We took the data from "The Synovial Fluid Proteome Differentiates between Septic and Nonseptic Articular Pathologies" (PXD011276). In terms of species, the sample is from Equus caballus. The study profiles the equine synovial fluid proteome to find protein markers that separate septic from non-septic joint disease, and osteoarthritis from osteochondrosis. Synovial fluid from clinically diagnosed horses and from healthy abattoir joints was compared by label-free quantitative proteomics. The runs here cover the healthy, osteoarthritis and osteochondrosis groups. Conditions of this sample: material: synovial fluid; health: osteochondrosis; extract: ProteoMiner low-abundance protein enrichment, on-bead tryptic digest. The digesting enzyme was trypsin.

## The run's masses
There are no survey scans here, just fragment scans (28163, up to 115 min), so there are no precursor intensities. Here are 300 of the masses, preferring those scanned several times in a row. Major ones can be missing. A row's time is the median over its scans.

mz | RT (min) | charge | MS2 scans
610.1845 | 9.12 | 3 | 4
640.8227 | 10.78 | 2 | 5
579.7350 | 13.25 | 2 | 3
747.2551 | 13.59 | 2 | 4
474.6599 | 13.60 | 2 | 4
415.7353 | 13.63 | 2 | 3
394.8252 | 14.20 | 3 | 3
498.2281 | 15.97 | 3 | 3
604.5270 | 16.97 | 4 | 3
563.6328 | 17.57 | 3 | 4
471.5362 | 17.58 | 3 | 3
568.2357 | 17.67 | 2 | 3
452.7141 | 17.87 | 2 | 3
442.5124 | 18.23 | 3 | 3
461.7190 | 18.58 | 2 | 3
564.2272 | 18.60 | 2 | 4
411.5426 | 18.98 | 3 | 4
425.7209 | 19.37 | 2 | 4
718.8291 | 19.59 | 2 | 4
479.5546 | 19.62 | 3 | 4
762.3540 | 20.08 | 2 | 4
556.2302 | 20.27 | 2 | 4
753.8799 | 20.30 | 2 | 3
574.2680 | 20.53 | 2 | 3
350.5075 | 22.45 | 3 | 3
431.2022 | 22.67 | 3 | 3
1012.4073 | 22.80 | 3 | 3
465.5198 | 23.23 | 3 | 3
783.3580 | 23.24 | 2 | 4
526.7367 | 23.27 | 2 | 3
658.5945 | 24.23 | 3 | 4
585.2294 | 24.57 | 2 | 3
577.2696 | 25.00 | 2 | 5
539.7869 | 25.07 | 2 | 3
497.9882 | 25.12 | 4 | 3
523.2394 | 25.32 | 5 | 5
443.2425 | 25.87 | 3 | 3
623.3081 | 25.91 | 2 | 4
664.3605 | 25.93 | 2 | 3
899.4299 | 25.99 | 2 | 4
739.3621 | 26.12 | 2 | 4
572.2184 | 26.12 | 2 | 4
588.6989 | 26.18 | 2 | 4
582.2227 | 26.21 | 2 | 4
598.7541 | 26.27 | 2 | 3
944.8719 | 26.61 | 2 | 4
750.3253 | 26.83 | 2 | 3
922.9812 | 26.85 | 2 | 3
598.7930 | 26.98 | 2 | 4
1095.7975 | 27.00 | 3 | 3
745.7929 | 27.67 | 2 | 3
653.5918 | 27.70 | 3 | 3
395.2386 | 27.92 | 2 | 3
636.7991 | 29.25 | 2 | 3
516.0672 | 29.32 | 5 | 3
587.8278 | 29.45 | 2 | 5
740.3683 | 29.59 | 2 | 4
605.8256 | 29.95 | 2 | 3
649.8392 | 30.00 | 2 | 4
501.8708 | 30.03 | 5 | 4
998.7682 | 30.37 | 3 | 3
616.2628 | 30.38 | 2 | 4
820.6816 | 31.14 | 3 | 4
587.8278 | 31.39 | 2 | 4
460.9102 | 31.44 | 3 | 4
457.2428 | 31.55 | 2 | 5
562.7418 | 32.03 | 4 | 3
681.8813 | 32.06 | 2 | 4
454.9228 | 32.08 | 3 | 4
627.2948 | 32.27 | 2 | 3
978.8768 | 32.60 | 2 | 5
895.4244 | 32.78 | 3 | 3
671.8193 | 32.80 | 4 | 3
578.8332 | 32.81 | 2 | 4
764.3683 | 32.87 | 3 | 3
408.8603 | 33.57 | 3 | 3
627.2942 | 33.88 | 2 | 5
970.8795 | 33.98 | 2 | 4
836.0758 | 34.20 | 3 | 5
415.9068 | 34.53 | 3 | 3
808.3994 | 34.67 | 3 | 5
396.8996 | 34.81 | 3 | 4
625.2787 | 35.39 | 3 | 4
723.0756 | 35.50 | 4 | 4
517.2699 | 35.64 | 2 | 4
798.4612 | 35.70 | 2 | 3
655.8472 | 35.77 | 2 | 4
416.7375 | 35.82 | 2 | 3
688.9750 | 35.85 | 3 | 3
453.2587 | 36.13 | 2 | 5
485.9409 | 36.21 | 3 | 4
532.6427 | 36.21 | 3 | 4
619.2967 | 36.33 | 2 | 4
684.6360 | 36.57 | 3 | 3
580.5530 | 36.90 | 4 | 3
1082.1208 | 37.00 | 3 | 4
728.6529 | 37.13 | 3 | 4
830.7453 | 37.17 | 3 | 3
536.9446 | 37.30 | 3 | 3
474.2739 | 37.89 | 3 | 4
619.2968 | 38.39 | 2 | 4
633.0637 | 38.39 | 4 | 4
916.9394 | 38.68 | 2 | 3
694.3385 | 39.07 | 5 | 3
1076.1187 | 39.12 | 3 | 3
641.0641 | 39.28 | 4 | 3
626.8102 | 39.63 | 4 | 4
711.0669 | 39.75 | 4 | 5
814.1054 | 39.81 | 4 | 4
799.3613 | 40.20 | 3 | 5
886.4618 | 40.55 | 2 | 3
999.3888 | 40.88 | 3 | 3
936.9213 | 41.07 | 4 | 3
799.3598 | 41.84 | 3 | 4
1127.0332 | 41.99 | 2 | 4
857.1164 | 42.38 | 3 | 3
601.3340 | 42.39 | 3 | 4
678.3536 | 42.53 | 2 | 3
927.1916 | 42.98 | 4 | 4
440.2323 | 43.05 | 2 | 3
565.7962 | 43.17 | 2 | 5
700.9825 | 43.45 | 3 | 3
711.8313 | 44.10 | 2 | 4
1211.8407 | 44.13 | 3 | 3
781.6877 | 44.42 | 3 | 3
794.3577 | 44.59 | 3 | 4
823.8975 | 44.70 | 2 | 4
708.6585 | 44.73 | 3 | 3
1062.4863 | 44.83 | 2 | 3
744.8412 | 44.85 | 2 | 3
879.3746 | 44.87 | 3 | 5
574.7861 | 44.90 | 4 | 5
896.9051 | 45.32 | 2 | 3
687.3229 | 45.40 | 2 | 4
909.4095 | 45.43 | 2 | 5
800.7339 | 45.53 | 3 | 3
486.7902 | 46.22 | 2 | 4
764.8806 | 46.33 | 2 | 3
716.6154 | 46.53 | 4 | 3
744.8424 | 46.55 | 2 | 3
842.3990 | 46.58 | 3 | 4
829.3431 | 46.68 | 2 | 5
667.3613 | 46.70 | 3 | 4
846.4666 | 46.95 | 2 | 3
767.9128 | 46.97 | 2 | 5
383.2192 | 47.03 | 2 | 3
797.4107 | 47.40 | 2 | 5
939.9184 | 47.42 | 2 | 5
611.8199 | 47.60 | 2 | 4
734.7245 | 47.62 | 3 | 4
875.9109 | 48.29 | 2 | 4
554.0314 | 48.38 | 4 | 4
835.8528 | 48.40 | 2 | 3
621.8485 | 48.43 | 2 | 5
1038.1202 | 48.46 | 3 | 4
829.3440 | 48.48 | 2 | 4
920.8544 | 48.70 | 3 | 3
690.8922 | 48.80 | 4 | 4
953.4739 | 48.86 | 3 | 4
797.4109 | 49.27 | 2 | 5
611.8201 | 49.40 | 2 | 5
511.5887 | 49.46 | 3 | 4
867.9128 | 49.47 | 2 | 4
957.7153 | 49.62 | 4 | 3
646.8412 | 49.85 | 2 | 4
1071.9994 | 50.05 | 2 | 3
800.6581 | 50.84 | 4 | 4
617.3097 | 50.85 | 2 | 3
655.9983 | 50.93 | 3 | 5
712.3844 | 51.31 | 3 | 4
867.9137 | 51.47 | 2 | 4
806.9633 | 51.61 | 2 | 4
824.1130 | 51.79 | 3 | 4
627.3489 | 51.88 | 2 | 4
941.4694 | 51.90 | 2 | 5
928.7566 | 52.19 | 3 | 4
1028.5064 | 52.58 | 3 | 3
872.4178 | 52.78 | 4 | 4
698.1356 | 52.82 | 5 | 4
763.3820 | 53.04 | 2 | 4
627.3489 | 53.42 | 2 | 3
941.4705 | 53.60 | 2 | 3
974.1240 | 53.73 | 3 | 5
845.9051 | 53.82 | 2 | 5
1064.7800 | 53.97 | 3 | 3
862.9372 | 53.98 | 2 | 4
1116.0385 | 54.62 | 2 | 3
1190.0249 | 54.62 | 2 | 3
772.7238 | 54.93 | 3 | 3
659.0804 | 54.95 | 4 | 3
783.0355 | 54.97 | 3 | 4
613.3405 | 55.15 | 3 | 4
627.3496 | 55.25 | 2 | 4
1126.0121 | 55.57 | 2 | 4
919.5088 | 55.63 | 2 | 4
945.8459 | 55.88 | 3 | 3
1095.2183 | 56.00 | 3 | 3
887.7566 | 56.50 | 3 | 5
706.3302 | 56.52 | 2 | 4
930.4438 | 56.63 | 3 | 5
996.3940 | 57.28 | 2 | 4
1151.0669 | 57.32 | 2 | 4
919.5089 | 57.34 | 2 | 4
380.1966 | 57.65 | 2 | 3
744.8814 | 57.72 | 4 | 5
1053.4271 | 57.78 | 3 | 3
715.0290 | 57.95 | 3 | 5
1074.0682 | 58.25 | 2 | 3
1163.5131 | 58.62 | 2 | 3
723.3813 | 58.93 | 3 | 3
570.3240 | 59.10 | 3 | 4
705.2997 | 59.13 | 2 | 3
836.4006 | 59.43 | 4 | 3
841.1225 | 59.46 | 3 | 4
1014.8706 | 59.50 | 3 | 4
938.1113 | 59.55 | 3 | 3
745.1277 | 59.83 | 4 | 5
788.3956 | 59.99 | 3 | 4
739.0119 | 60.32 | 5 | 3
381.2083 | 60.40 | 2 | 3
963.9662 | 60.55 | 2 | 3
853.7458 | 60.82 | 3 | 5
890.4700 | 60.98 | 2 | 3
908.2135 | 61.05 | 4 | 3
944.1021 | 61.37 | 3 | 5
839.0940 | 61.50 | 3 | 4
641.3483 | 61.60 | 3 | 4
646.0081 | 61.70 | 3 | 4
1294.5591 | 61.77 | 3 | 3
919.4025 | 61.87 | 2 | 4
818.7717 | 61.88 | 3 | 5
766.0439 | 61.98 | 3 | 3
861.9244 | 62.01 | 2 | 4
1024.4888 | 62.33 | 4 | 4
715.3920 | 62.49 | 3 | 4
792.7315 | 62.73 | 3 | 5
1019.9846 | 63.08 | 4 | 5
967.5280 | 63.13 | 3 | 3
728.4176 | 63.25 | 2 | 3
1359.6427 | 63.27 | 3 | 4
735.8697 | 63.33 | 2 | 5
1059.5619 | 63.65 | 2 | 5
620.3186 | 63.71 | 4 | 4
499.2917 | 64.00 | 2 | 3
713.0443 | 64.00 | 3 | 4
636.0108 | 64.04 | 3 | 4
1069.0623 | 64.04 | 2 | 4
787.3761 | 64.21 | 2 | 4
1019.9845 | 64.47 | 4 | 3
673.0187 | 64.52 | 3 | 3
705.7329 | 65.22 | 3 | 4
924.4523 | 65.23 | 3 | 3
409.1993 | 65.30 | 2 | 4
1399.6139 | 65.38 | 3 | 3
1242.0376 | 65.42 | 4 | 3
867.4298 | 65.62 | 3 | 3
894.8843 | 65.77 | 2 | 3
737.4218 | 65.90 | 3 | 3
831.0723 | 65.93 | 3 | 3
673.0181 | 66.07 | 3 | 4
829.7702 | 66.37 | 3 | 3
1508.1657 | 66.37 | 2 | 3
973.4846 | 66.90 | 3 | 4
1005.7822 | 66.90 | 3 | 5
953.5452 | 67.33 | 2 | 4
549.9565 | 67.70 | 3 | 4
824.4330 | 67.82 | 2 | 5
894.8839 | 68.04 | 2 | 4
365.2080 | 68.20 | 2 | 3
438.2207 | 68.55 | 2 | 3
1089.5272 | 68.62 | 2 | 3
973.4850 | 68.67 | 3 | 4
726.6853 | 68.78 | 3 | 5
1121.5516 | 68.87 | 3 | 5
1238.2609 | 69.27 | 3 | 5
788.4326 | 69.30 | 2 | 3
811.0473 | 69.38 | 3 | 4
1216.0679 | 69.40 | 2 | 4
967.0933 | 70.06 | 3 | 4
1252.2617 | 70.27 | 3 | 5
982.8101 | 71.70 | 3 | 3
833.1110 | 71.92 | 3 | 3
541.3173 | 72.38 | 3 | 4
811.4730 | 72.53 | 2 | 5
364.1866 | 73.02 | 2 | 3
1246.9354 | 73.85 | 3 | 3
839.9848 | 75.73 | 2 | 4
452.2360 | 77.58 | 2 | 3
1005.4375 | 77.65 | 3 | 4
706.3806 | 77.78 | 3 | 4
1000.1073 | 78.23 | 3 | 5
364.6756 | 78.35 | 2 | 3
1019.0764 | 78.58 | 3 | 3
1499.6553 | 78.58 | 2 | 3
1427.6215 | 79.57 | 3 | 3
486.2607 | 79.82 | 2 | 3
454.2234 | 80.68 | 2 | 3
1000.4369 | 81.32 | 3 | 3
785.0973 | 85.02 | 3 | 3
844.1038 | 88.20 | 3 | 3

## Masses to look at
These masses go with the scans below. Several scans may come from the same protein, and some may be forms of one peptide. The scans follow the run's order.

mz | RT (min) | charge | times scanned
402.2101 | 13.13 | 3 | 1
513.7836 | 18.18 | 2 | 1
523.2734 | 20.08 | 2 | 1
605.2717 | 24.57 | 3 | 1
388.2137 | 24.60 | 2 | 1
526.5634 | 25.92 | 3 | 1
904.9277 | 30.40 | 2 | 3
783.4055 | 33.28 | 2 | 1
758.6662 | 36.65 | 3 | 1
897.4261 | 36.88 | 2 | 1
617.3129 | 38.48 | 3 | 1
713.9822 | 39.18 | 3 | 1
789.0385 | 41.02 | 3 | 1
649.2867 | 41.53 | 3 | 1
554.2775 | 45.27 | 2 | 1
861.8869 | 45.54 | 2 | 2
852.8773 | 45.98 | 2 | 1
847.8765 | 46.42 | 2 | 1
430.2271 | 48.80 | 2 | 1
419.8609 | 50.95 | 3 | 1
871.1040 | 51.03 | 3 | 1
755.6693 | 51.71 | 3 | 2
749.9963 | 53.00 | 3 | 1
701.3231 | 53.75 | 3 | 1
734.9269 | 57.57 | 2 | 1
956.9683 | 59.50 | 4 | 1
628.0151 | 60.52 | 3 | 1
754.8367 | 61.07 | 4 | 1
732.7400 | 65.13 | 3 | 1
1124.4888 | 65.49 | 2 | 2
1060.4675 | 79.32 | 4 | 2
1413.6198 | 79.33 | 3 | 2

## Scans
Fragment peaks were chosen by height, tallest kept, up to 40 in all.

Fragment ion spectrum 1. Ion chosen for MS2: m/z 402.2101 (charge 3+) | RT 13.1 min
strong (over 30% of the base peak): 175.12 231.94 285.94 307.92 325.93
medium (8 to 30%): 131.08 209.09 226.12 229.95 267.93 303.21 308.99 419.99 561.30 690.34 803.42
Proposed peptides:
* DKSALEEEKR | confident, 99%
Source protein: Myocilin (MYOC, F6QKR7)
What each peak is: 175.12 y1 | 226.12 b2-H2O | 303.21 y2 | 561.30 y4 | 690.34 y5 | 803.42 y6

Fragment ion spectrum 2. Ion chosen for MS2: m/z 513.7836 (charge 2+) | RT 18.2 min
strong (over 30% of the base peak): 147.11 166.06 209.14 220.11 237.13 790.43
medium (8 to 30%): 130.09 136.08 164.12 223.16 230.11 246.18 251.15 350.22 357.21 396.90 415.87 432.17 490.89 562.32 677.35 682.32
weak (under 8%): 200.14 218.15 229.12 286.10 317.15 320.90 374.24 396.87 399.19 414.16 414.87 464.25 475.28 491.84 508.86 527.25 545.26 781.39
Proposed peptides:
* VHLDSTQVK | confident, 99%
Source protein: Cartilage intermediate layer protein (CILP, F7C2J3)
What each peak is: 130.09 y1-NH3 | 147.11 y1 | 209.14 a2 | 223.16 int HL-CO | 229.12 int LD | 230.11 int TQ | 237.13 b2 | 246.18 y2 | 251.15 int HL | 317.15 int STQ | 350.22 b3 | 357.21 y3-NH3 | 374.24 y3 | 432.17 int DSTQ | 464.25 y8^2+ | 475.28 y4 | 562.32 y5 | 677.35 y6 | 781.39 b7 | 790.43 y7

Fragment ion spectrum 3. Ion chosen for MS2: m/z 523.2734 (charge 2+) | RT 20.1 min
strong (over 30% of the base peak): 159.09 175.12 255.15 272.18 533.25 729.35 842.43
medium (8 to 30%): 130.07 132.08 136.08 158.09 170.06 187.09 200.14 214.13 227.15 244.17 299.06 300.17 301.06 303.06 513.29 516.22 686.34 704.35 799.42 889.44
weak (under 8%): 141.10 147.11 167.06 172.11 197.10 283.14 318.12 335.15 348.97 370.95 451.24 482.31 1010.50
Proposed peptides:
* WIGRPTC(cam)R | confident, 99%
Source protein: Complement factor H (CFH, F7E3H8)
What each peak is: 158.09 y1-NH3 | 159.09 immonium W | 175.12 y1 | 214.13 int GR | 272.18 a2 | 300.17 b2 | 318.12 y2-NH3 | 335.15 y2 | 513.29 b4 | 516.22 y4-NH3 | 533.25 y4 | 729.35 y6-NH3 | 842.43 y7-NH3

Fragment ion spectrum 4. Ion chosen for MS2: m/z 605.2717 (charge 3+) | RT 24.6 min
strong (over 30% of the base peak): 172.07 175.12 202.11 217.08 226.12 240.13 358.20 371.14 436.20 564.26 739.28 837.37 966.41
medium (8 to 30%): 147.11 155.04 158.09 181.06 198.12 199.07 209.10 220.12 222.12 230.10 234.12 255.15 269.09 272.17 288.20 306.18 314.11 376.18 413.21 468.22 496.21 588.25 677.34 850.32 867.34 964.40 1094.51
Proposed peptides:
* GNNFASEKEC(cam)LQTC(cam)R | confident, 99%
Source protein: Protein AMBP (AMBP, A0A5F5PEG5)
What each peak is: 155.04 b2-NH3 | 158.09 y1-NH3 | 172.07 b2 | 175.12 y1 | 269.09 b3-NH3 | 436.20 y3 | 564.26 y4 | 677.34 y5 | 837.37 y6 | 966.41 y7 | 1094.51 y8

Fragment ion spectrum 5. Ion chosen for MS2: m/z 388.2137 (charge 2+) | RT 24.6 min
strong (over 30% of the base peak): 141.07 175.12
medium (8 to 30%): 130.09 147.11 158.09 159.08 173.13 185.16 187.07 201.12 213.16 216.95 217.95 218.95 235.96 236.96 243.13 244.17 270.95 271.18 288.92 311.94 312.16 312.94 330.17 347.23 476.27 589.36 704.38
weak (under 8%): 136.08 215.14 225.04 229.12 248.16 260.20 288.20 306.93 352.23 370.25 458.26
Proposed peptides:
* ADLESIK | confident, 99%
Source protein: Myocilin (MYOC, F6QKR7)
What each peak is: 130.09 y1-NH3 | 147.11 y1 | 159.08 a2 | 187.07 b2 | 260.20 y2 | 312.16 int LES-H2O | 330.17 int LES | 347.23 y3 | 458.26 y4-H2O | 476.27 y4 | 589.36 y5 | 704.38 y6

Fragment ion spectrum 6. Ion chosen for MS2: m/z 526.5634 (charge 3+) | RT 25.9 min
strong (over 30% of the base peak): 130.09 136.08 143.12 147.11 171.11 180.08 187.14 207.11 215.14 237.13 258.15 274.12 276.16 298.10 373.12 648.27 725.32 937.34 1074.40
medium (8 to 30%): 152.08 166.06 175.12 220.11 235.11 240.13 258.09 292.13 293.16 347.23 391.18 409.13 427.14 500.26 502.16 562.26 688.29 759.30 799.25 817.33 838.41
Proposed peptides:
* LGSFVHC(cam)EPC(cam)DEK | confident, 99%
Source protein: Insulin-like growth factor-binding protein 5 (IGFBP5, F7ALY5)
What each peak is: 130.09 y1-NH3 | 143.12 a2 | 147.11 y1 | 171.11 b2 | 207.11 int SF-CO | 235.11 int SF | 237.13 int VH | 240.13 b3-H2O | 258.09 int PC(cam) | 258.15 b3 | 274.12 int GSF-H2O | 276.16 y2 | 292.13 int GSF | 298.10 int HC(cam) | 373.12 int PC(cam)D | 391.18 y3 | 409.13 int HC(cam)E-H2O | 427.14 int HC(cam)E | 502.16 int EPC(cam)D | 648.27 y5 | 759.30 y6-H2O | 937.34 y7 | 1074.40 y8

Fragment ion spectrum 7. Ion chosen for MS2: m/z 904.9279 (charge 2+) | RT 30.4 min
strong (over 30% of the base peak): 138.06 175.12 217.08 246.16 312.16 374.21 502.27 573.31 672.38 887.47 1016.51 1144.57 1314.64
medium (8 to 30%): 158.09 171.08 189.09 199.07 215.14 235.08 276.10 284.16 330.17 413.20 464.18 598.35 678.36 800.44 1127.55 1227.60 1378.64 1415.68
Proposed peptides:
* DTLTSM(ox)QESQVAQQAR | confident, 99%
Source protein: Apolipoprotein C-III (APOC3, P0DN28)
What each peak is: 158.09 y1-NH3 | 175.12 y1 | 189.09 a2 | 199.07 b2-H2O | 215.14 int TL | 217.08 b2 | 235.08 int SM(ox) | 246.16 y2 | 276.10 int M(ox)Q | 312.16 b3-H2O | 330.17 b3 | 374.21 y3 | 413.20 b4-H2O | 464.18 int TSM(ox)Q | 502.27 y4 | 573.31 y5 | 672.38 y6 | 800.44 y7 | 887.47 y8 | 1016.51 y9 | 1127.55 y10-NH3 | 1144.57 y10 | 1227.60 y11-CH4SO | 1314.64 y12-CH4SO | 1378.64 y12 | 1415.68 y13-CH4SO

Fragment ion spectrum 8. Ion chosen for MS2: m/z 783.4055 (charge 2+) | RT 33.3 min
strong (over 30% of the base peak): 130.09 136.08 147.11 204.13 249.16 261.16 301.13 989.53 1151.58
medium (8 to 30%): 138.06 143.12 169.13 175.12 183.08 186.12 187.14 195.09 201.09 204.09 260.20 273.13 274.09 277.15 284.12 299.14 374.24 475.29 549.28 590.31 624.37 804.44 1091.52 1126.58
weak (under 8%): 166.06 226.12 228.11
Proposed peptides:
* YLYHGQTLDTLGGK | confident, 99%
Source protein: Transforming growth factor-beta-induced protein ig-h3 (TGFBI, F6UMQ4)
What each peak is: 130.09 y1-NH3 | 136.08 immonium Y | 147.11 y1 | 186.12 y2-H2O | 195.09 int HG | 204.13 y2 | 249.16 a2 | 261.16 y3 | 273.13 int YH-CO | 277.15 b2 | 301.13 int YH | 374.24 y4 | 475.29 y5 | 590.31 y6 | 804.44 y8 | 989.53 y10 | 1091.52 b9 | 1126.58 y11

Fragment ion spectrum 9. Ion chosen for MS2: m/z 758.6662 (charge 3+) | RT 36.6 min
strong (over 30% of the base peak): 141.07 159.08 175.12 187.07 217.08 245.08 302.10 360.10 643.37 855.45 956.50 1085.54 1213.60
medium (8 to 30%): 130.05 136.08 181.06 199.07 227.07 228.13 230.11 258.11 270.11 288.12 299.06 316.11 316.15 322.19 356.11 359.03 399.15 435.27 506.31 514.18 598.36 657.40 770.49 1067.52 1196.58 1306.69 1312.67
Proposed peptides:
* GEDEDEASEVQETPDHAIFR | confident, 99%
Source protein: Adipocyte enhancer-binding protein 1 (AEBP1, F7C2Y5)
What each peak is: 159.08 a2 | 175.12 y1 | 187.07 b2 | 199.07 int SE-H2O | 217.08 int SE | 227.07 int ED-H2O | 228.13 int VQ | 230.11 int QE-CO | 245.08 int ED | 258.11 int QE | 270.11 int EAS-H2O | 288.12 int EAS | 302.10 b3 | 316.11 int DEA | 316.15 int SEV | 322.19 y2 | 360.10 int DED | 435.27 y3 | 506.31 y4 | 643.37 y5 | 855.45 y7 | 956.50 y8 | 1067.52 y9-H2O | 1085.54 y9 | 1196.58 y10-NH3 | 1213.60 y10 | 1312.67 y11

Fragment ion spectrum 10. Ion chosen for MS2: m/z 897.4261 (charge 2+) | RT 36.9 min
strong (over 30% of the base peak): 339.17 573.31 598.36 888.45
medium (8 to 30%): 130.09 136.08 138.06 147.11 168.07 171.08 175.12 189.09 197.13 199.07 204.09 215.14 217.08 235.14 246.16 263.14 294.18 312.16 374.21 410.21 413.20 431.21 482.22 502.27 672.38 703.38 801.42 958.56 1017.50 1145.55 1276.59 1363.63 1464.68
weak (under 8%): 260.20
Against scan 7, the neutral mass is about 15.00 Da lighter. Recurring here: that scan's b2, y1, y2, y3, y4, y5 and y6. Shifted by that mass: that scan's y12 to 1363.63.
Proposed peptides:
* DTLTSMQESQ(deam)VAQQAR | probable, 90%
Source protein: Apolipoprotein C-III (APOC3, P0DN28)
What each peak is: 175.12 y1 | 189.09 a2 | 197.13 int TL-H2O | 199.07 b2-H2O | 215.14 int TL | 217.08 b2 | 246.16 y2 | 312.16 b3-H2O | 374.21 y3 | 413.20 b4-H2O | 431.21 b4 | 502.27 y4 | 573.31 y5 | 672.38 y6 | 801.42 y7 | 888.45 y8 | 1017.50 y9 | 1145.55 y10 | 1276.59 y11 | 1363.63 y12 | 1464.68 y13

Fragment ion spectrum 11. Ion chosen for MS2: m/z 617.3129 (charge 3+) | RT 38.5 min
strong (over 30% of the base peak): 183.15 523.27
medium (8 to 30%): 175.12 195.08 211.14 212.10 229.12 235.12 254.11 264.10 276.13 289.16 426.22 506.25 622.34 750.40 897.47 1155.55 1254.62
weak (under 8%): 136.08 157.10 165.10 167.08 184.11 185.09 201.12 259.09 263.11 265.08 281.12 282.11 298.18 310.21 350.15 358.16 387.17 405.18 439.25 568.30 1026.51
Proposed peptides:
* NPSSPIVEEFQVPHNR | confident, 99%
Source protein: Complement C1s subcomponent (C1S, A0A9L0SXE9)
What each peak is: 157.10 int PS-CO | 167.08 int PS-H2O | 175.12 y1 | 183.15 int PI-CO | 184.11 a2 | 185.09 int PS | 195.08 b2-NH3 | 201.12 int VE-CO | 211.14 int PI | 212.10 b2 | 229.12 int VE | 235.12 int PH | 259.09 int EE | 276.13 int FQ | 281.12 b3-H2O | 282.11 b3-NH3 | 289.16 y2 | 298.18 int SPI | 310.21 int PIV | 358.16 int VEE | 387.17 int EFQ-H2O | 405.18 int EFQ | 426.22 y3 | 439.25 int PIVE | 506.25 y4-NH3 | 523.27 y4 | 568.30 int PIVEE | 622.34 y5 | 750.40 y6 | 897.47 y7 | 1026.51 y8 | 1155.55 y9 | 1254.62 y10

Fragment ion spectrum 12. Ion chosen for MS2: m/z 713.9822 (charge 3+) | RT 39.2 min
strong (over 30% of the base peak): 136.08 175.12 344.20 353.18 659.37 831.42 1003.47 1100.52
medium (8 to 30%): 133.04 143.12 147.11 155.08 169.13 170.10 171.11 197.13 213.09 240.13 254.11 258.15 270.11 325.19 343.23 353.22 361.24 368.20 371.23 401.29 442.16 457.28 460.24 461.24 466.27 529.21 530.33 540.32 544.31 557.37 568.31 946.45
Proposed peptides:
* EC(cam)KEYC(cam)GIPGDGDEELLR | probable, 90%
Source protein: Protein AMBP (AMBP, A0A5F5PEG5)
What each peak is: 133.04 immonium C(cam) | 136.08 immonium Y | 143.12 int GI-CO | 155.08 int PG | 171.11 int GI | 175.12 y1 | 240.13 int KE-H2O | 258.15 int KE | 270.11 int PGD | 325.19 int GIPG | 401.29 y3 | 442.16 int PGDGD | 529.21 b4-H2O | 530.33 y4 | 659.37 y5 | 831.42 y7 | 946.45 y8 | 1003.47 y9 | 1100.52 y10

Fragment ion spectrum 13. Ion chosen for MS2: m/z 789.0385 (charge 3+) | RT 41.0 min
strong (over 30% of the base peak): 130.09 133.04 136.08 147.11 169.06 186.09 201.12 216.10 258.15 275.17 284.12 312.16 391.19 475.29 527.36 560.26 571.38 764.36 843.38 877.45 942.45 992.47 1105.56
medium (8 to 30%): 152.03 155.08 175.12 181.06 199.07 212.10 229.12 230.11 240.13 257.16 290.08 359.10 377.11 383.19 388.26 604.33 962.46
Proposed peptides:
* GQMSRPGEVC(cam)SALDLC(cam)ESLQK | confident, 99%
Source protein: Prosaposin (PSAP, F6YQM5)
What each peak is: 130.09 y1-NH3 | 133.04 immonium C(cam) | 147.11 y1 | 155.08 int PG | 169.06 b2-NH3 | 186.09 b2 | 201.12 int SL | 229.12 int EV | 257.16 y2-H2O | 258.15 y2-NH3 | 275.17 y2 | 284.12 int PGE | 290.08 int C(cam)E | 359.10 int C(cam)ES-H2O | 377.11 int C(cam)ES | 383.19 int PGEV | 388.26 y3 | 475.29 y4 | 560.26 b5 | 604.33 y5 | 764.36 y6 | 843.38 b8 | 877.45 y7 | 942.45 b9 | 992.47 y8 | 1105.56 y9

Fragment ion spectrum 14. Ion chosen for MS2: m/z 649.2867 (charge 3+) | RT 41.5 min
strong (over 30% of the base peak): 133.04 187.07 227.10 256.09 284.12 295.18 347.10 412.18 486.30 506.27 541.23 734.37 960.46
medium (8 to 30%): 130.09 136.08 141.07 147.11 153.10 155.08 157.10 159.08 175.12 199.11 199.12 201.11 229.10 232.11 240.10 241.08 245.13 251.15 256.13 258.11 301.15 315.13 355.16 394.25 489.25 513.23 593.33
Proposed peptides:
* GEC(cam)VPGEQEPEPMPFSR | probable, 90%
Source protein: Protein AMBP (AMBP, A0A5F5PEG5)
What each peak is: 133.04 immonium C(cam) | 159.08 a2 | 175.12 y1 | 187.07 b2 | 284.12 int PGE | 315.13 int GEQ | 347.10 b3 | 355.16 int QEP | 412.18 int PGEQ | 489.25 y4-NH3 | 506.27 y4 | 541.23 int PGEQE | 734.37 y6 | 960.46 y8

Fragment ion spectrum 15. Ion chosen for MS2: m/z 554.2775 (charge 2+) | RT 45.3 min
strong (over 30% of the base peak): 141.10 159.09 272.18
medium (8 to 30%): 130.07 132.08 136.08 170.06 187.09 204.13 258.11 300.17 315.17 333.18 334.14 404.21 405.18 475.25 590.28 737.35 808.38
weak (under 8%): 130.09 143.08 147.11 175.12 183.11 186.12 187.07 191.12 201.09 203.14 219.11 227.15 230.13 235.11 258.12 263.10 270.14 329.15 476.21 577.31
Proposed peptides:
* LWAFDAAQ(deam)GK | confident, 98%
Source protein: Protein AMBP (AMBP, A0A5F5PEG5)
What each peak is: 130.09 y1-NH3 | 147.11 y1 | 159.09 immonium W | 186.12 y2-H2O | 204.13 y2 | 258.11 int DAA | 272.18 a2 | 300.17 b2 | 315.17 y3-H2O | 329.15 int AAQ(deam)G | 333.18 y3 | 334.14 int AFD | 404.21 y4 | 405.18 int AFDA | 475.25 y5 | 590.28 y6 | 737.35 y7 | 808.38 y8

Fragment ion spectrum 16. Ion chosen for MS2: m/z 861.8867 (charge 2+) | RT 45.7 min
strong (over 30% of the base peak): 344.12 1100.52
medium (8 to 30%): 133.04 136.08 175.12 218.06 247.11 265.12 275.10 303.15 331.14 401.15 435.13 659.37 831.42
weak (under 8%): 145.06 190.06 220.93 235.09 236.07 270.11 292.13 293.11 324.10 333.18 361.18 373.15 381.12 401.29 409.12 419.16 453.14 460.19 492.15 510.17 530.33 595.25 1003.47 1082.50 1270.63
Relative to scan 12, this peptide measures about 417.17 Da lighter. The peaks in common include that scan's y1, y3, y4, y5, y7, y9 and y10.
Proposed peptides:
* EYC(cam)GIPGDGDEELLR | confident, 99%
Source protein: Protein AMBP (AMBP, A0A5F5PEG5)
What each peak is: 133.04 immonium C(cam) | 136.08 immonium Y | 175.12 y1 | 190.06 int C(cam)G-CO | 218.06 int C(cam)G | 265.12 a2 | 270.11 int PGD | 275.10 b2-H2O | 293.11 b2 | 324.10 int YC(cam) | 331.14 int C(cam)GI | 381.12 int YC(cam)G | 401.29 y3 | 435.13 b3-H2O | 453.14 b3 | 492.15 b4-H2O | 510.17 b4 | 530.33 y4 | 659.37 y5 | 831.42 y7 | 1003.47 y9 | 1082.50 y10-H2O | 1100.52 y10 | 1270.63 y12

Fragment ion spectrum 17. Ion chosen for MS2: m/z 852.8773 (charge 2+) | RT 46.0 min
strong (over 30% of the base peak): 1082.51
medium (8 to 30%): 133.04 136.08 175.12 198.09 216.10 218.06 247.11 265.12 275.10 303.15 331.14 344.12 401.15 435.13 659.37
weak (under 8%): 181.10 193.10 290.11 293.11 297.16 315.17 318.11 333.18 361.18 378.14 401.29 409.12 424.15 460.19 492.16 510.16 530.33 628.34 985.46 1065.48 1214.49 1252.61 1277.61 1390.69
Proposed peptides:
* EYC(cam)GIPGDGD(-h2o)EELLR | possible, 45%
* EYC(cam)GIPGD(-h2o)GDEELLR | possible, 45%
* something unlisted | unlikely, 10%
Localization is not certain.
Source protein: Protein AMBP (AMBP, A0A5F5PEG5)
What each peak is (best match): 133.04 immonium C(cam) | 136.08 immonium Y | 175.12 y1 | 218.06 int C(cam)G | 265.12 a2 | 275.10 b2-H2O | 293.11 b2 | 331.14 int C(cam)GI | 401.29 y3 | 424.15 int PGDGD(-h2o) | 435.13 b3-H2O | 492.16 b4-H2O | 510.16 b4 | 530.33 y4 | 659.37 y5 | 985.46 y9 | 1065.48 y10-NH3 | 1082.51 y10 | 1252.61 y12

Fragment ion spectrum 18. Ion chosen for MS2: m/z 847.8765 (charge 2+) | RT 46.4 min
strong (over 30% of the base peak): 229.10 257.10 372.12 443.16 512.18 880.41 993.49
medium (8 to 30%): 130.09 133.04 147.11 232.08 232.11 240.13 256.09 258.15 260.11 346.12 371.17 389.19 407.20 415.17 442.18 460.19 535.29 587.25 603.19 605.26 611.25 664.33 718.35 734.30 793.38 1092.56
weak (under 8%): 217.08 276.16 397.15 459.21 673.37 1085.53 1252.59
Proposed peptides:
* C(pyrocam)LDAC(cam)VISEEKMEK | likely, 75%
* something unlisted | unlikely, 25%
Source protein: Complement factor H (CFH, F7E3H8), if the peptide is right
What each peak is: 130.09 y1-NH3 | 133.04 immonium C(cam) | 147.11 y1 | 217.08 int SE | 229.10 a2 | 232.08 int AC(cam) | 232.11 int C(cam)V-CO | 257.10 b2 | 258.15 y2-H2O | 260.11 int C(cam)V | 276.16 y2 | 346.12 int SEE | 372.12 b3 | 389.19 y3-H2O | 407.20 y3 | 415.17 a4 | 443.16 b4 | 459.21 int ISEE | 460.19 int LDAC(cam) | 535.29 y4 | 603.19 b5 | 664.33 y5 | 793.38 y6 | 880.41 y7 | 993.49 y8 | 1092.56 y9 | 1252.59 y10

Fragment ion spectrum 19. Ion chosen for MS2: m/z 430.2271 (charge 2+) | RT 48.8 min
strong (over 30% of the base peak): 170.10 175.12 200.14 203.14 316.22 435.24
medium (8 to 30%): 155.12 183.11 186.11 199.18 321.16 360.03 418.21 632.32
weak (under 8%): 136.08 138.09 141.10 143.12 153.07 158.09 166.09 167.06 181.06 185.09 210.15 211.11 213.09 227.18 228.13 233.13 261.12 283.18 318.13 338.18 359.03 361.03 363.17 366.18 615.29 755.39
Proposed peptides: no confident match

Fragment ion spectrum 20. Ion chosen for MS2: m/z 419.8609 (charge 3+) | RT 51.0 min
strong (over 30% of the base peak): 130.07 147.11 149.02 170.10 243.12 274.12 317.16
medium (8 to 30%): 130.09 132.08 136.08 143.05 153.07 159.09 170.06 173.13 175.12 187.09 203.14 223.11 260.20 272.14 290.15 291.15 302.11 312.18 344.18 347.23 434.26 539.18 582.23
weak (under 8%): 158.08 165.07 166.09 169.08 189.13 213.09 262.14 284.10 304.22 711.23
Proposed peptides:
* DWVNDGLSSLK with an aluminium ion in place of three protons (+23.958 Da); the site is not settled | probable, 90%
Source protein: Apolipoprotein C-III (APOC3, P0DN28)
What each peak is: 130.09 y1-NH3 | 147.11 y1 | 159.09 immonium W | 260.20 y2 | 347.23 y3 | 434.26 y4 | 539.18 b4 | 711.23 b6

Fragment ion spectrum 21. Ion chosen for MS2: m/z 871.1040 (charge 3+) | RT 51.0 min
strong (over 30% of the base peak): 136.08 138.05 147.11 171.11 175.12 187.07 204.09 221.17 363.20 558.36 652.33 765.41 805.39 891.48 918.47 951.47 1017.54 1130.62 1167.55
Proposed peptides:
* DRMTISTLVLGEGATDGEISTTSTR | probable, 90%
Source protein: Protein AMBP (AMBP, A0A5F5PEG5)
What each peak is: 171.11 int LG | 175.12 y1 | 187.07 int GE | 363.20 y3 | 652.33 y6 | 765.41 y7 | 805.39 b7 | 918.47 b8 | 951.47 y9 | 1017.54 b9 | 1130.62 b10 | 1167.55 y11

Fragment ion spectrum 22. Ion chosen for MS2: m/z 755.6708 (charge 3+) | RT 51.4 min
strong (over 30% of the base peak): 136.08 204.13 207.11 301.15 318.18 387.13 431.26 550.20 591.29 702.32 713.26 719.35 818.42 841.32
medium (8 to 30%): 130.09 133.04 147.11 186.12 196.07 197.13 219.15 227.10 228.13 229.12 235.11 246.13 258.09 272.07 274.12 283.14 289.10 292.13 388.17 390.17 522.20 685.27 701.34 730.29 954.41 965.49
Proposed peptides:
* C(cam)PEYYQLDGSSFVQC(cam)INGK | confident, 99%
Source protein: Complement factor H (CFH, F7E3H8)
What each peak is: 130.09 y1-NH3 | 133.04 a1 | 136.08 immonium Y | 147.11 y1 | 186.12 y2-H2O | 204.13 y2 | 207.11 int SF-CO | 227.10 int PE | 228.13 int VQ | 229.12 int LD | 235.11 int SF | 246.13 int C(cam)I-CO | 258.09 b2 | 274.12 int C(cam)I | 289.10 int QC(cam) | 292.13 int YQ | 301.15 y3-NH3 | 318.18 y3 | 387.13 b3 | 388.17 int VQC(cam) | 390.17 int PEY | 431.26 y4 | 522.20 a4 | 550.20 b4 | 591.29 y5 | 685.27 a5 | 702.32 y6-NH3 | 713.26 b5 | 719.35 y6 | 818.42 y7 | 841.32 b6 | 954.41 b7 | 965.49 y8

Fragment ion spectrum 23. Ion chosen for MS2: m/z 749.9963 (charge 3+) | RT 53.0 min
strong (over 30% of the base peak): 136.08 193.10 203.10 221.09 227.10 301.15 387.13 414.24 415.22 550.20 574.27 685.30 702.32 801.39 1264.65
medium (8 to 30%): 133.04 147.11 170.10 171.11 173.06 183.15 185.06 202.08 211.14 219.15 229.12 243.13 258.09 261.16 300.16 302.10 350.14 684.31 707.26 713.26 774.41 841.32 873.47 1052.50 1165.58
Compared with scan 22, the neutral mass is about 17.02 Da lighter. The peaks in common include that scan's b2, b3, b4, b5, b6 and y1. Shifted by that mass: that scan's y3 to 301.15, y4 to 414.24, y5 to 574.27, y6 to 702.32, y7 to 801.39.
Proposed peptides:
* C(cam)PEYYQLDGSSFVQC(cam)IN(-nh3)GK | likely, 75%
* something unlisted | unlikely, 25%
Source protein: Complement factor H (CFH, F7E3H8), if the peptide is right
What each peak is: 133.04 a1 | 136.08 immonium Y | 147.11 y1 | 173.06 int DG | 227.10 int PE | 229.12 int LD | 258.09 b2 | 301.15 y3 | 387.13 b3 | 414.24 y4 | 550.20 b4 | 574.27 y5 | 685.30 y6-NH3 | 702.32 y6 | 713.26 b5 | 801.39 y7 | 841.32 b6

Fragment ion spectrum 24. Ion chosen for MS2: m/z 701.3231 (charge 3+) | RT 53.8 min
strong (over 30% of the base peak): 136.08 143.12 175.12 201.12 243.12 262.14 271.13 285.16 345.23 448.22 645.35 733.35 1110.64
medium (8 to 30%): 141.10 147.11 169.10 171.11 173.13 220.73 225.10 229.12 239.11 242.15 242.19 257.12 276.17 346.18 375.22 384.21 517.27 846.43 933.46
Proposed peptides:
* (cam)-LNYIC(cam)EDGFSLSEGDGIR | probable, 90%
Source protein: Complement factor H (CFH, F7E3H8)
What each peak is: 136.08 immonium Y | 143.12 a1 | 171.11 b1 | 175.12 y1 | 285.16 b2 | 345.23 y3 | 448.22 b3 | 517.27 y5 | 733.35 y7 | 846.43 y8 | 933.46 y9

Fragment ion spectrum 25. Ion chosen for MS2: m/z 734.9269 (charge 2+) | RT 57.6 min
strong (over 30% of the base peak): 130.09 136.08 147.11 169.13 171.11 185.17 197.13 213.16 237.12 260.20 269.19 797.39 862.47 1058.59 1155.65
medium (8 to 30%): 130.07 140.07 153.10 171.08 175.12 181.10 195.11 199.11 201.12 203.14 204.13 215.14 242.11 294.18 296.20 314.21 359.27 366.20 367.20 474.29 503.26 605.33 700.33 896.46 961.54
Proposed peptides:
* VLTPPVGTVMDVLK | confident, 99%
Source protein: Transforming growth factor-beta-induced protein ig-h3 (TGFBI, F6UMQ4)
What each peak is: 130.09 y1-NH3 | 147.11 y1 | 169.13 int PV-CO | 171.11 int TP-CO | 181.10 int TP-H2O | 185.17 a2 | 195.11 int PP | 197.13 int PV | 199.11 int TP | 201.12 int TV | 213.16 b2 | 215.14 int LT | 260.20 y2 | 294.18 int PPV | 296.20 b3-H2O | 314.21 b3 | 359.27 y3 | 474.29 y4 | 605.33 y5 | 862.47 y8 | 961.54 y9 | 1058.59 y10 | 1155.65 y11

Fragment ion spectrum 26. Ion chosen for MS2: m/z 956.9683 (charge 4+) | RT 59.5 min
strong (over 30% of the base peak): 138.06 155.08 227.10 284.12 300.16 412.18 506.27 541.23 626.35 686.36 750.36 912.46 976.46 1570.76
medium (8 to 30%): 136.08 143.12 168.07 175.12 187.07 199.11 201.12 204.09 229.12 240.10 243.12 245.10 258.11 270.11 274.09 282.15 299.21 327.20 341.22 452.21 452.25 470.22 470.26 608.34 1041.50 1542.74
Proposed peptides:
* EVALGVGIPGDSIVTLADRGEC(cam)VPGEQEPEPM(ox)PFSR | possible, 60%
* something unlisted | possible, 40%
Source protein: Protein AMBP (AMBP, A0A5F5PEG5), if the peptide is right
What each peak is: 175.12 y1 | 201.12 a2 | 229.12 b2 | 270.11 int PGD | 282.15 b3-H2O | 284.12 int PGE | 300.16 b3 | 327.20 int LGVG | 341.22 int VALG | 412.18 int PGEQ | 452.25 b5-H2O | 470.22 int PGDSI | 470.26 b5 | 506.27 y4 | 541.23 int PGEQE | 608.34 b7-H2O | 626.35 b7 | 686.36 y6-CH4SO | 750.36 y6 | 912.46 y8-CH4SO | 976.46 y8 | 1041.50 y9-CH4SO

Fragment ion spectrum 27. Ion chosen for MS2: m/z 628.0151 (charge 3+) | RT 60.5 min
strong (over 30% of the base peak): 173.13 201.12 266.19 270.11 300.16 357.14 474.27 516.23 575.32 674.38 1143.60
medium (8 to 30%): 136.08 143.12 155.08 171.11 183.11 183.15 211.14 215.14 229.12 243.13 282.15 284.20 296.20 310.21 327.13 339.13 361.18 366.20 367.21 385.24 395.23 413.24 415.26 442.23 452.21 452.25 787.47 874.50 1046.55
Proposed peptides:
* EVALGVGIPGDSIVTLADR | confident, 99%
Source protein: Protein AMBP (AMBP, A0A5F5PEG5)
What each peak is: 143.12 int VA-CO | 155.08 int PG | 171.11 int VA | 183.15 int IP-CO | 201.12 a2 | 211.14 int IP | 215.14 int TL | 229.12 b2 | 270.11 int PGD | 282.15 b3-H2O | 284.20 int VAL | 300.16 b3 | 357.14 int PGDS | 361.18 y3 | 385.24 a4 | 395.23 b4-H2O | 413.24 b4 | 452.25 b5-H2O | 474.27 y4 | 575.32 y5 | 674.38 y6 | 787.47 y7 | 874.50 y8 | 1046.55 y10 | 1143.60 y11

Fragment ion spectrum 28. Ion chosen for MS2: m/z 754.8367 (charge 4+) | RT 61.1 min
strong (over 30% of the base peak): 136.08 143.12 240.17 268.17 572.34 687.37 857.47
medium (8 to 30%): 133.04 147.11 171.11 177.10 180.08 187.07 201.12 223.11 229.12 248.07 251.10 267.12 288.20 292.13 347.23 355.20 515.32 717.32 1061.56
Proposed peptides:
* LDSYQYGEEVMYSC(cam)TEGFGIDGPASIK | probable, 90%
Source protein: Complement factor H (CFH, F7E3H8)
What each peak is: 133.04 immonium C(cam) | 136.08 immonium Y | 143.12 int GI-CO | 147.11 y1 | 171.11 int GI | 187.07 int GE | 201.12 a2 | 223.11 int SY-CO | 229.12 b2 | 248.07 int SC(cam) | 251.10 int SY | 292.13 int YQ | 347.23 y3 | 515.32 y5 | 572.34 y6 | 687.37 y7 | 857.47 y9 | 1061.56 y11

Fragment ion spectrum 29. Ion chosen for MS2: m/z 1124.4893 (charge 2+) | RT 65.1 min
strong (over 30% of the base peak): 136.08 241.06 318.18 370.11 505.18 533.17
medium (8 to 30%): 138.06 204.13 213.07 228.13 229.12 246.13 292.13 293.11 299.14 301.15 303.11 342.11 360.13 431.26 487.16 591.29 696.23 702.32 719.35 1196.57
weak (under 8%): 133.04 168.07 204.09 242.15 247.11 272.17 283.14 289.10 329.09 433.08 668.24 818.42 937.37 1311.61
Against scan 22, the neutral mass is about 17.03 Da lighter. Recurring here: scan 22's y2, y3, y4, y5, y6 and y7. Moved by the same mass: that scan's b2 to 241.06, b3 to 370.11, b4 to 533.17, b5 to 696.23, b7 to 937.37.
Proposed peptides:
* C(pyrocam)PEYYQLDGSSFVQC(cam)INGK | likely, 75%
* something unlisted | unlikely, 25%
Source protein: Complement factor H (CFH, F7E3H8), if the peptide is right
What each peak is: 133.04 immonium C(cam) | 136.08 immonium Y | 204.13 y2 | 213.07 a2 | 228.13 int VQ | 229.12 int LD | 241.06 b2 | 242.15 int QL | 289.10 int QC(cam) | 292.13 int YQ | 293.11 int EY | 301.15 y3-NH3 | 318.18 y3 | 342.11 a3 | 370.11 b3 | 431.26 y4 | 505.18 a4 | 533.17 b4 | 591.29 y5 | 668.24 a5 | 696.23 b5 | 702.32 y6-NH3 | 719.35 y6 | 818.42 y7 | 937.37 b7 | 1196.57 y11 | 1311.61 y12

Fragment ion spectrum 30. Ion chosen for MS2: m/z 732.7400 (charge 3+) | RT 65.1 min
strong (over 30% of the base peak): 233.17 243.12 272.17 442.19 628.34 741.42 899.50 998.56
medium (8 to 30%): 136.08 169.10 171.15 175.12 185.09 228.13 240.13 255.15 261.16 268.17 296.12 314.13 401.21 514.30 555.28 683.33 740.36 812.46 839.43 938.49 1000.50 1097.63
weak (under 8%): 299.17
Proposed peptides:
* FLPSEQIQGVVVSAINLEPR | confident, 99%
Source protein: Cartilage intermediate layer protein (CILP, F7C2J3)
What each peak is: 175.12 y1 | 185.09 int PS | 228.13 int IN | 233.17 a2 | 255.15 y2-NH3 | 261.16 b2 | 272.17 y2 | 296.12 int PSE-H2O | 299.17 int IQG | 314.13 int PSE | 401.21 y3 | 442.19 int PSEQ | 514.30 y4 | 555.28 int PSEQI | 628.34 y5 | 683.33 int PSEQIQ | 741.42 y6 | 812.46 y7 | 899.50 y8 | 998.56 y9 | 1000.50 b9 | 1097.63 y10

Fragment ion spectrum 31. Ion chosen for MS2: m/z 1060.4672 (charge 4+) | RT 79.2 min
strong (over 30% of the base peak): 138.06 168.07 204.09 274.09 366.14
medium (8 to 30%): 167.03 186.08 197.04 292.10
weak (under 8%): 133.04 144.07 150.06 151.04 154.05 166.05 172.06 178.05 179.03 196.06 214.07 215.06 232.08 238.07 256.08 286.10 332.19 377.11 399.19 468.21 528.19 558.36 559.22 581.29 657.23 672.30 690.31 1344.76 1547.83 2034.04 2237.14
Proposed peptides:
* TDC(cam)LSLPVFN(HexNAc4Hex5NeuAc2)DTILIGQK | probable, 90%
Source protein: Complement factor H (CFH, F7E3H8)
What each peak is: 133.04 immonium C(cam) | 138.06 HexNAc fragment | 144.07 HexNAc fragment | 168.07 HexNAc-2H2O | 186.08 HexNAc-H2O | 204.09 HexNAc | 274.09 NeuAc-H2O | 292.10 NeuAc | 332.19 y3 | 366.14 HexHexNAc | 377.11 b3 | 528.19 Hex2HexNAc | 558.36 y5 | 559.22 b5-H2O | 657.23 HexHexNAcNeuAc | 672.30 b6-H2O | 690.31 b6 | 1344.76 y12 | 2034.04 Y0 | 2237.14 Y1

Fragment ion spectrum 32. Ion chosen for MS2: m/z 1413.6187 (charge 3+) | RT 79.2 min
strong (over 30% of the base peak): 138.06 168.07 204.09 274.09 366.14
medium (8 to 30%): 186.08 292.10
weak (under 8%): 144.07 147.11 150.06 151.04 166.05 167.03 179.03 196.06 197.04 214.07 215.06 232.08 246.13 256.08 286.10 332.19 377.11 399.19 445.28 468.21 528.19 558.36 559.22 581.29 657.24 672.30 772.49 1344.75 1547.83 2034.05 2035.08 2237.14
Proposed peptides:
* TDC(cam)LSLPVFN(HexNAc4Hex5NeuAc2)DTILIGQK | probable, 90%
Source protein: Complement factor H (CFH, F7E3H8)
What each peak is: 138.06 HexNAc fragment | 144.07 HexNAc fragment | 147.11 y1 | 168.07 HexNAc-2H2O | 186.08 HexNAc-H2O | 204.09 HexNAc | 274.09 NeuAc-H2O | 292.10 NeuAc | 332.19 y3 | 366.14 HexHexNAc | 377.11 b3 | 445.28 y4 | 528.19 Hex2HexNAc | 558.36 y5 | 559.22 b5-H2O | 657.24 HexHexNAcNeuAc | 672.30 b6-H2O | 772.49 y7 | 1344.75 y12 | 2034.05 Y0 | 2237.14 Y1

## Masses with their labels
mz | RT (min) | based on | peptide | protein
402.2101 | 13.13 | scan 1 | DKSALEEEKR | MYOC
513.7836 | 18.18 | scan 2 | VHLDSTQVK | CILP
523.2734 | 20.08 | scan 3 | WIGRPTC(cam)R | CFH
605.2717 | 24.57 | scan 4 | GNNFASEKEC(cam)LQTC(cam)R | AMBP
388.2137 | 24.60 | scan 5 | ADLESIK | MYOC
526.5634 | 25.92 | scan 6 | LGSFVHC(cam)EPC(cam)DEK | IGFBP5
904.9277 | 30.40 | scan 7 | DTLTSM(ox)QESQVAQQAR | APOC3
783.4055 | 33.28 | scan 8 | YLYHGQTLDTLGGK | TGFBI
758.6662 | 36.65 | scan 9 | GEDEDEASEVQETPDHAIFR | AEBP1
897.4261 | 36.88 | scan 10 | DTLTSMQESQ(deam)VAQQAR | APOC3
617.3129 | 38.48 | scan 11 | NPSSPIVEEFQVPHNR | C1S
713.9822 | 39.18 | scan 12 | EC(cam)KEYC(cam)GIPGDGDEELLR | AMBP
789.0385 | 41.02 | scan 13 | GQMSRPGEVC(cam)SALDLC(cam)ESLQK | PSAP
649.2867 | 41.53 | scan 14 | GEC(cam)VPGEQEPEPMPFSR | AMBP
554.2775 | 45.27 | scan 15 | LWAFDAAQ(deam)GK | AMBP
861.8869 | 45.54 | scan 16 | EYC(cam)GIPGDGDEELLR | AMBP
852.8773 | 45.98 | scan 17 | EYC(cam)GIPGDGD(-h2o)EELLR (site uncertain) | AMBP
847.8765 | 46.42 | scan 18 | C(pyrocam)LDAC(cam)VISEEKMEK (uncertain) | CFH, if the peptide is right
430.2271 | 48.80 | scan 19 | unassigned | -
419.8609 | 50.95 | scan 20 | DWVNDGLSSLK and an aluminium ion in place of three protons (+23.958 Da), position not fixed by the fragments | APOC3
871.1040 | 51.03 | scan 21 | DRMTISTLVLGEGATDGEISTTSTR | AMBP
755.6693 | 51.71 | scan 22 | C(cam)PEYYQLDGSSFVQC(cam)INGK | CFH
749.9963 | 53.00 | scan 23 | C(cam)PEYYQLDGSSFVQC(cam)IN(-nh3)GK (uncertain) | CFH, if the peptide is right
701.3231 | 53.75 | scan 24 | (cam)-LNYIC(cam)EDGFSLSEGDGIR | CFH
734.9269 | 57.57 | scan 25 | VLTPPVGTVMDVLK | TGFBI
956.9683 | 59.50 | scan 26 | EVALGVGIPGDSIVTLADRGEC(cam)VPGEQEPEPM(ox)PFSR (uncertain) | AMBP, if the peptide is right
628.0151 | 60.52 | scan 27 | EVALGVGIPGDSIVTLADR | AMBP
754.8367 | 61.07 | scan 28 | LDSYQYGEEVMYSC(cam)TEGFGIDGPASIK | CFH
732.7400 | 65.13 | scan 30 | FLPSEQIQGVVVSAINLEPR | CILP
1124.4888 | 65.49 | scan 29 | C(pyrocam)PEYYQLDGSSFVQC(cam)INGK (uncertain) | CFH, if the peptide is right
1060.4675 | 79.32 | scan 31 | TDC(cam)LSLPVFN(HexNAc4Hex5NeuAc2)DTILIGQK | CFH
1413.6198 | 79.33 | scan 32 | TDC(cam)LSLPVFN(HexNAc4Hex5NeuAc2)DTILIGQK | CFH

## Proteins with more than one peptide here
- Scans 1 and 5: 2 peptides of Myocilin (MYOC, F6QKR7). These scans cover residues 69-75 and 134-143 of its 490 residues.
- Scans 2 and 30: 2 peptides of Cartilage intermediate layer protein (CILP, F7C2J3). These scans cover residues 691-699 and 775-794 of its 1195 residues.
- Scans 3, 22, 24, 28, 31 and 32: 5 peptides of Complement factor H (CFH, F7E3H8). These scans cover residues 911-928, 960-986, 1001-1018 and 1032-1058 of its 1192 residues. Scans 18, 23 and 29 may belong here too.
- Scans 4, 12, 14, 15, 16, 17, 21 and 27: 7 peptides of Protein AMBP (AMBP, A0A5F5PEG5). These scans cover residues 61-85, 167-202, 268-282, 302-311 and 332-349 of its 352 residues. Scan 26 may belong here too.
- Scans 7, 10 and 20: 2 peptides of Apolipoprotein C-III (APOC3, P0DN28). These scans cover residues 43-69 of its 97 residues.
- Scans 8 and 25: 2 peptides of Transforming growth factor-beta-induced protein ig-h3 (TGFBI, F6UMQ4). These scans cover residues 448-461 and 497-510 of its 734 residues.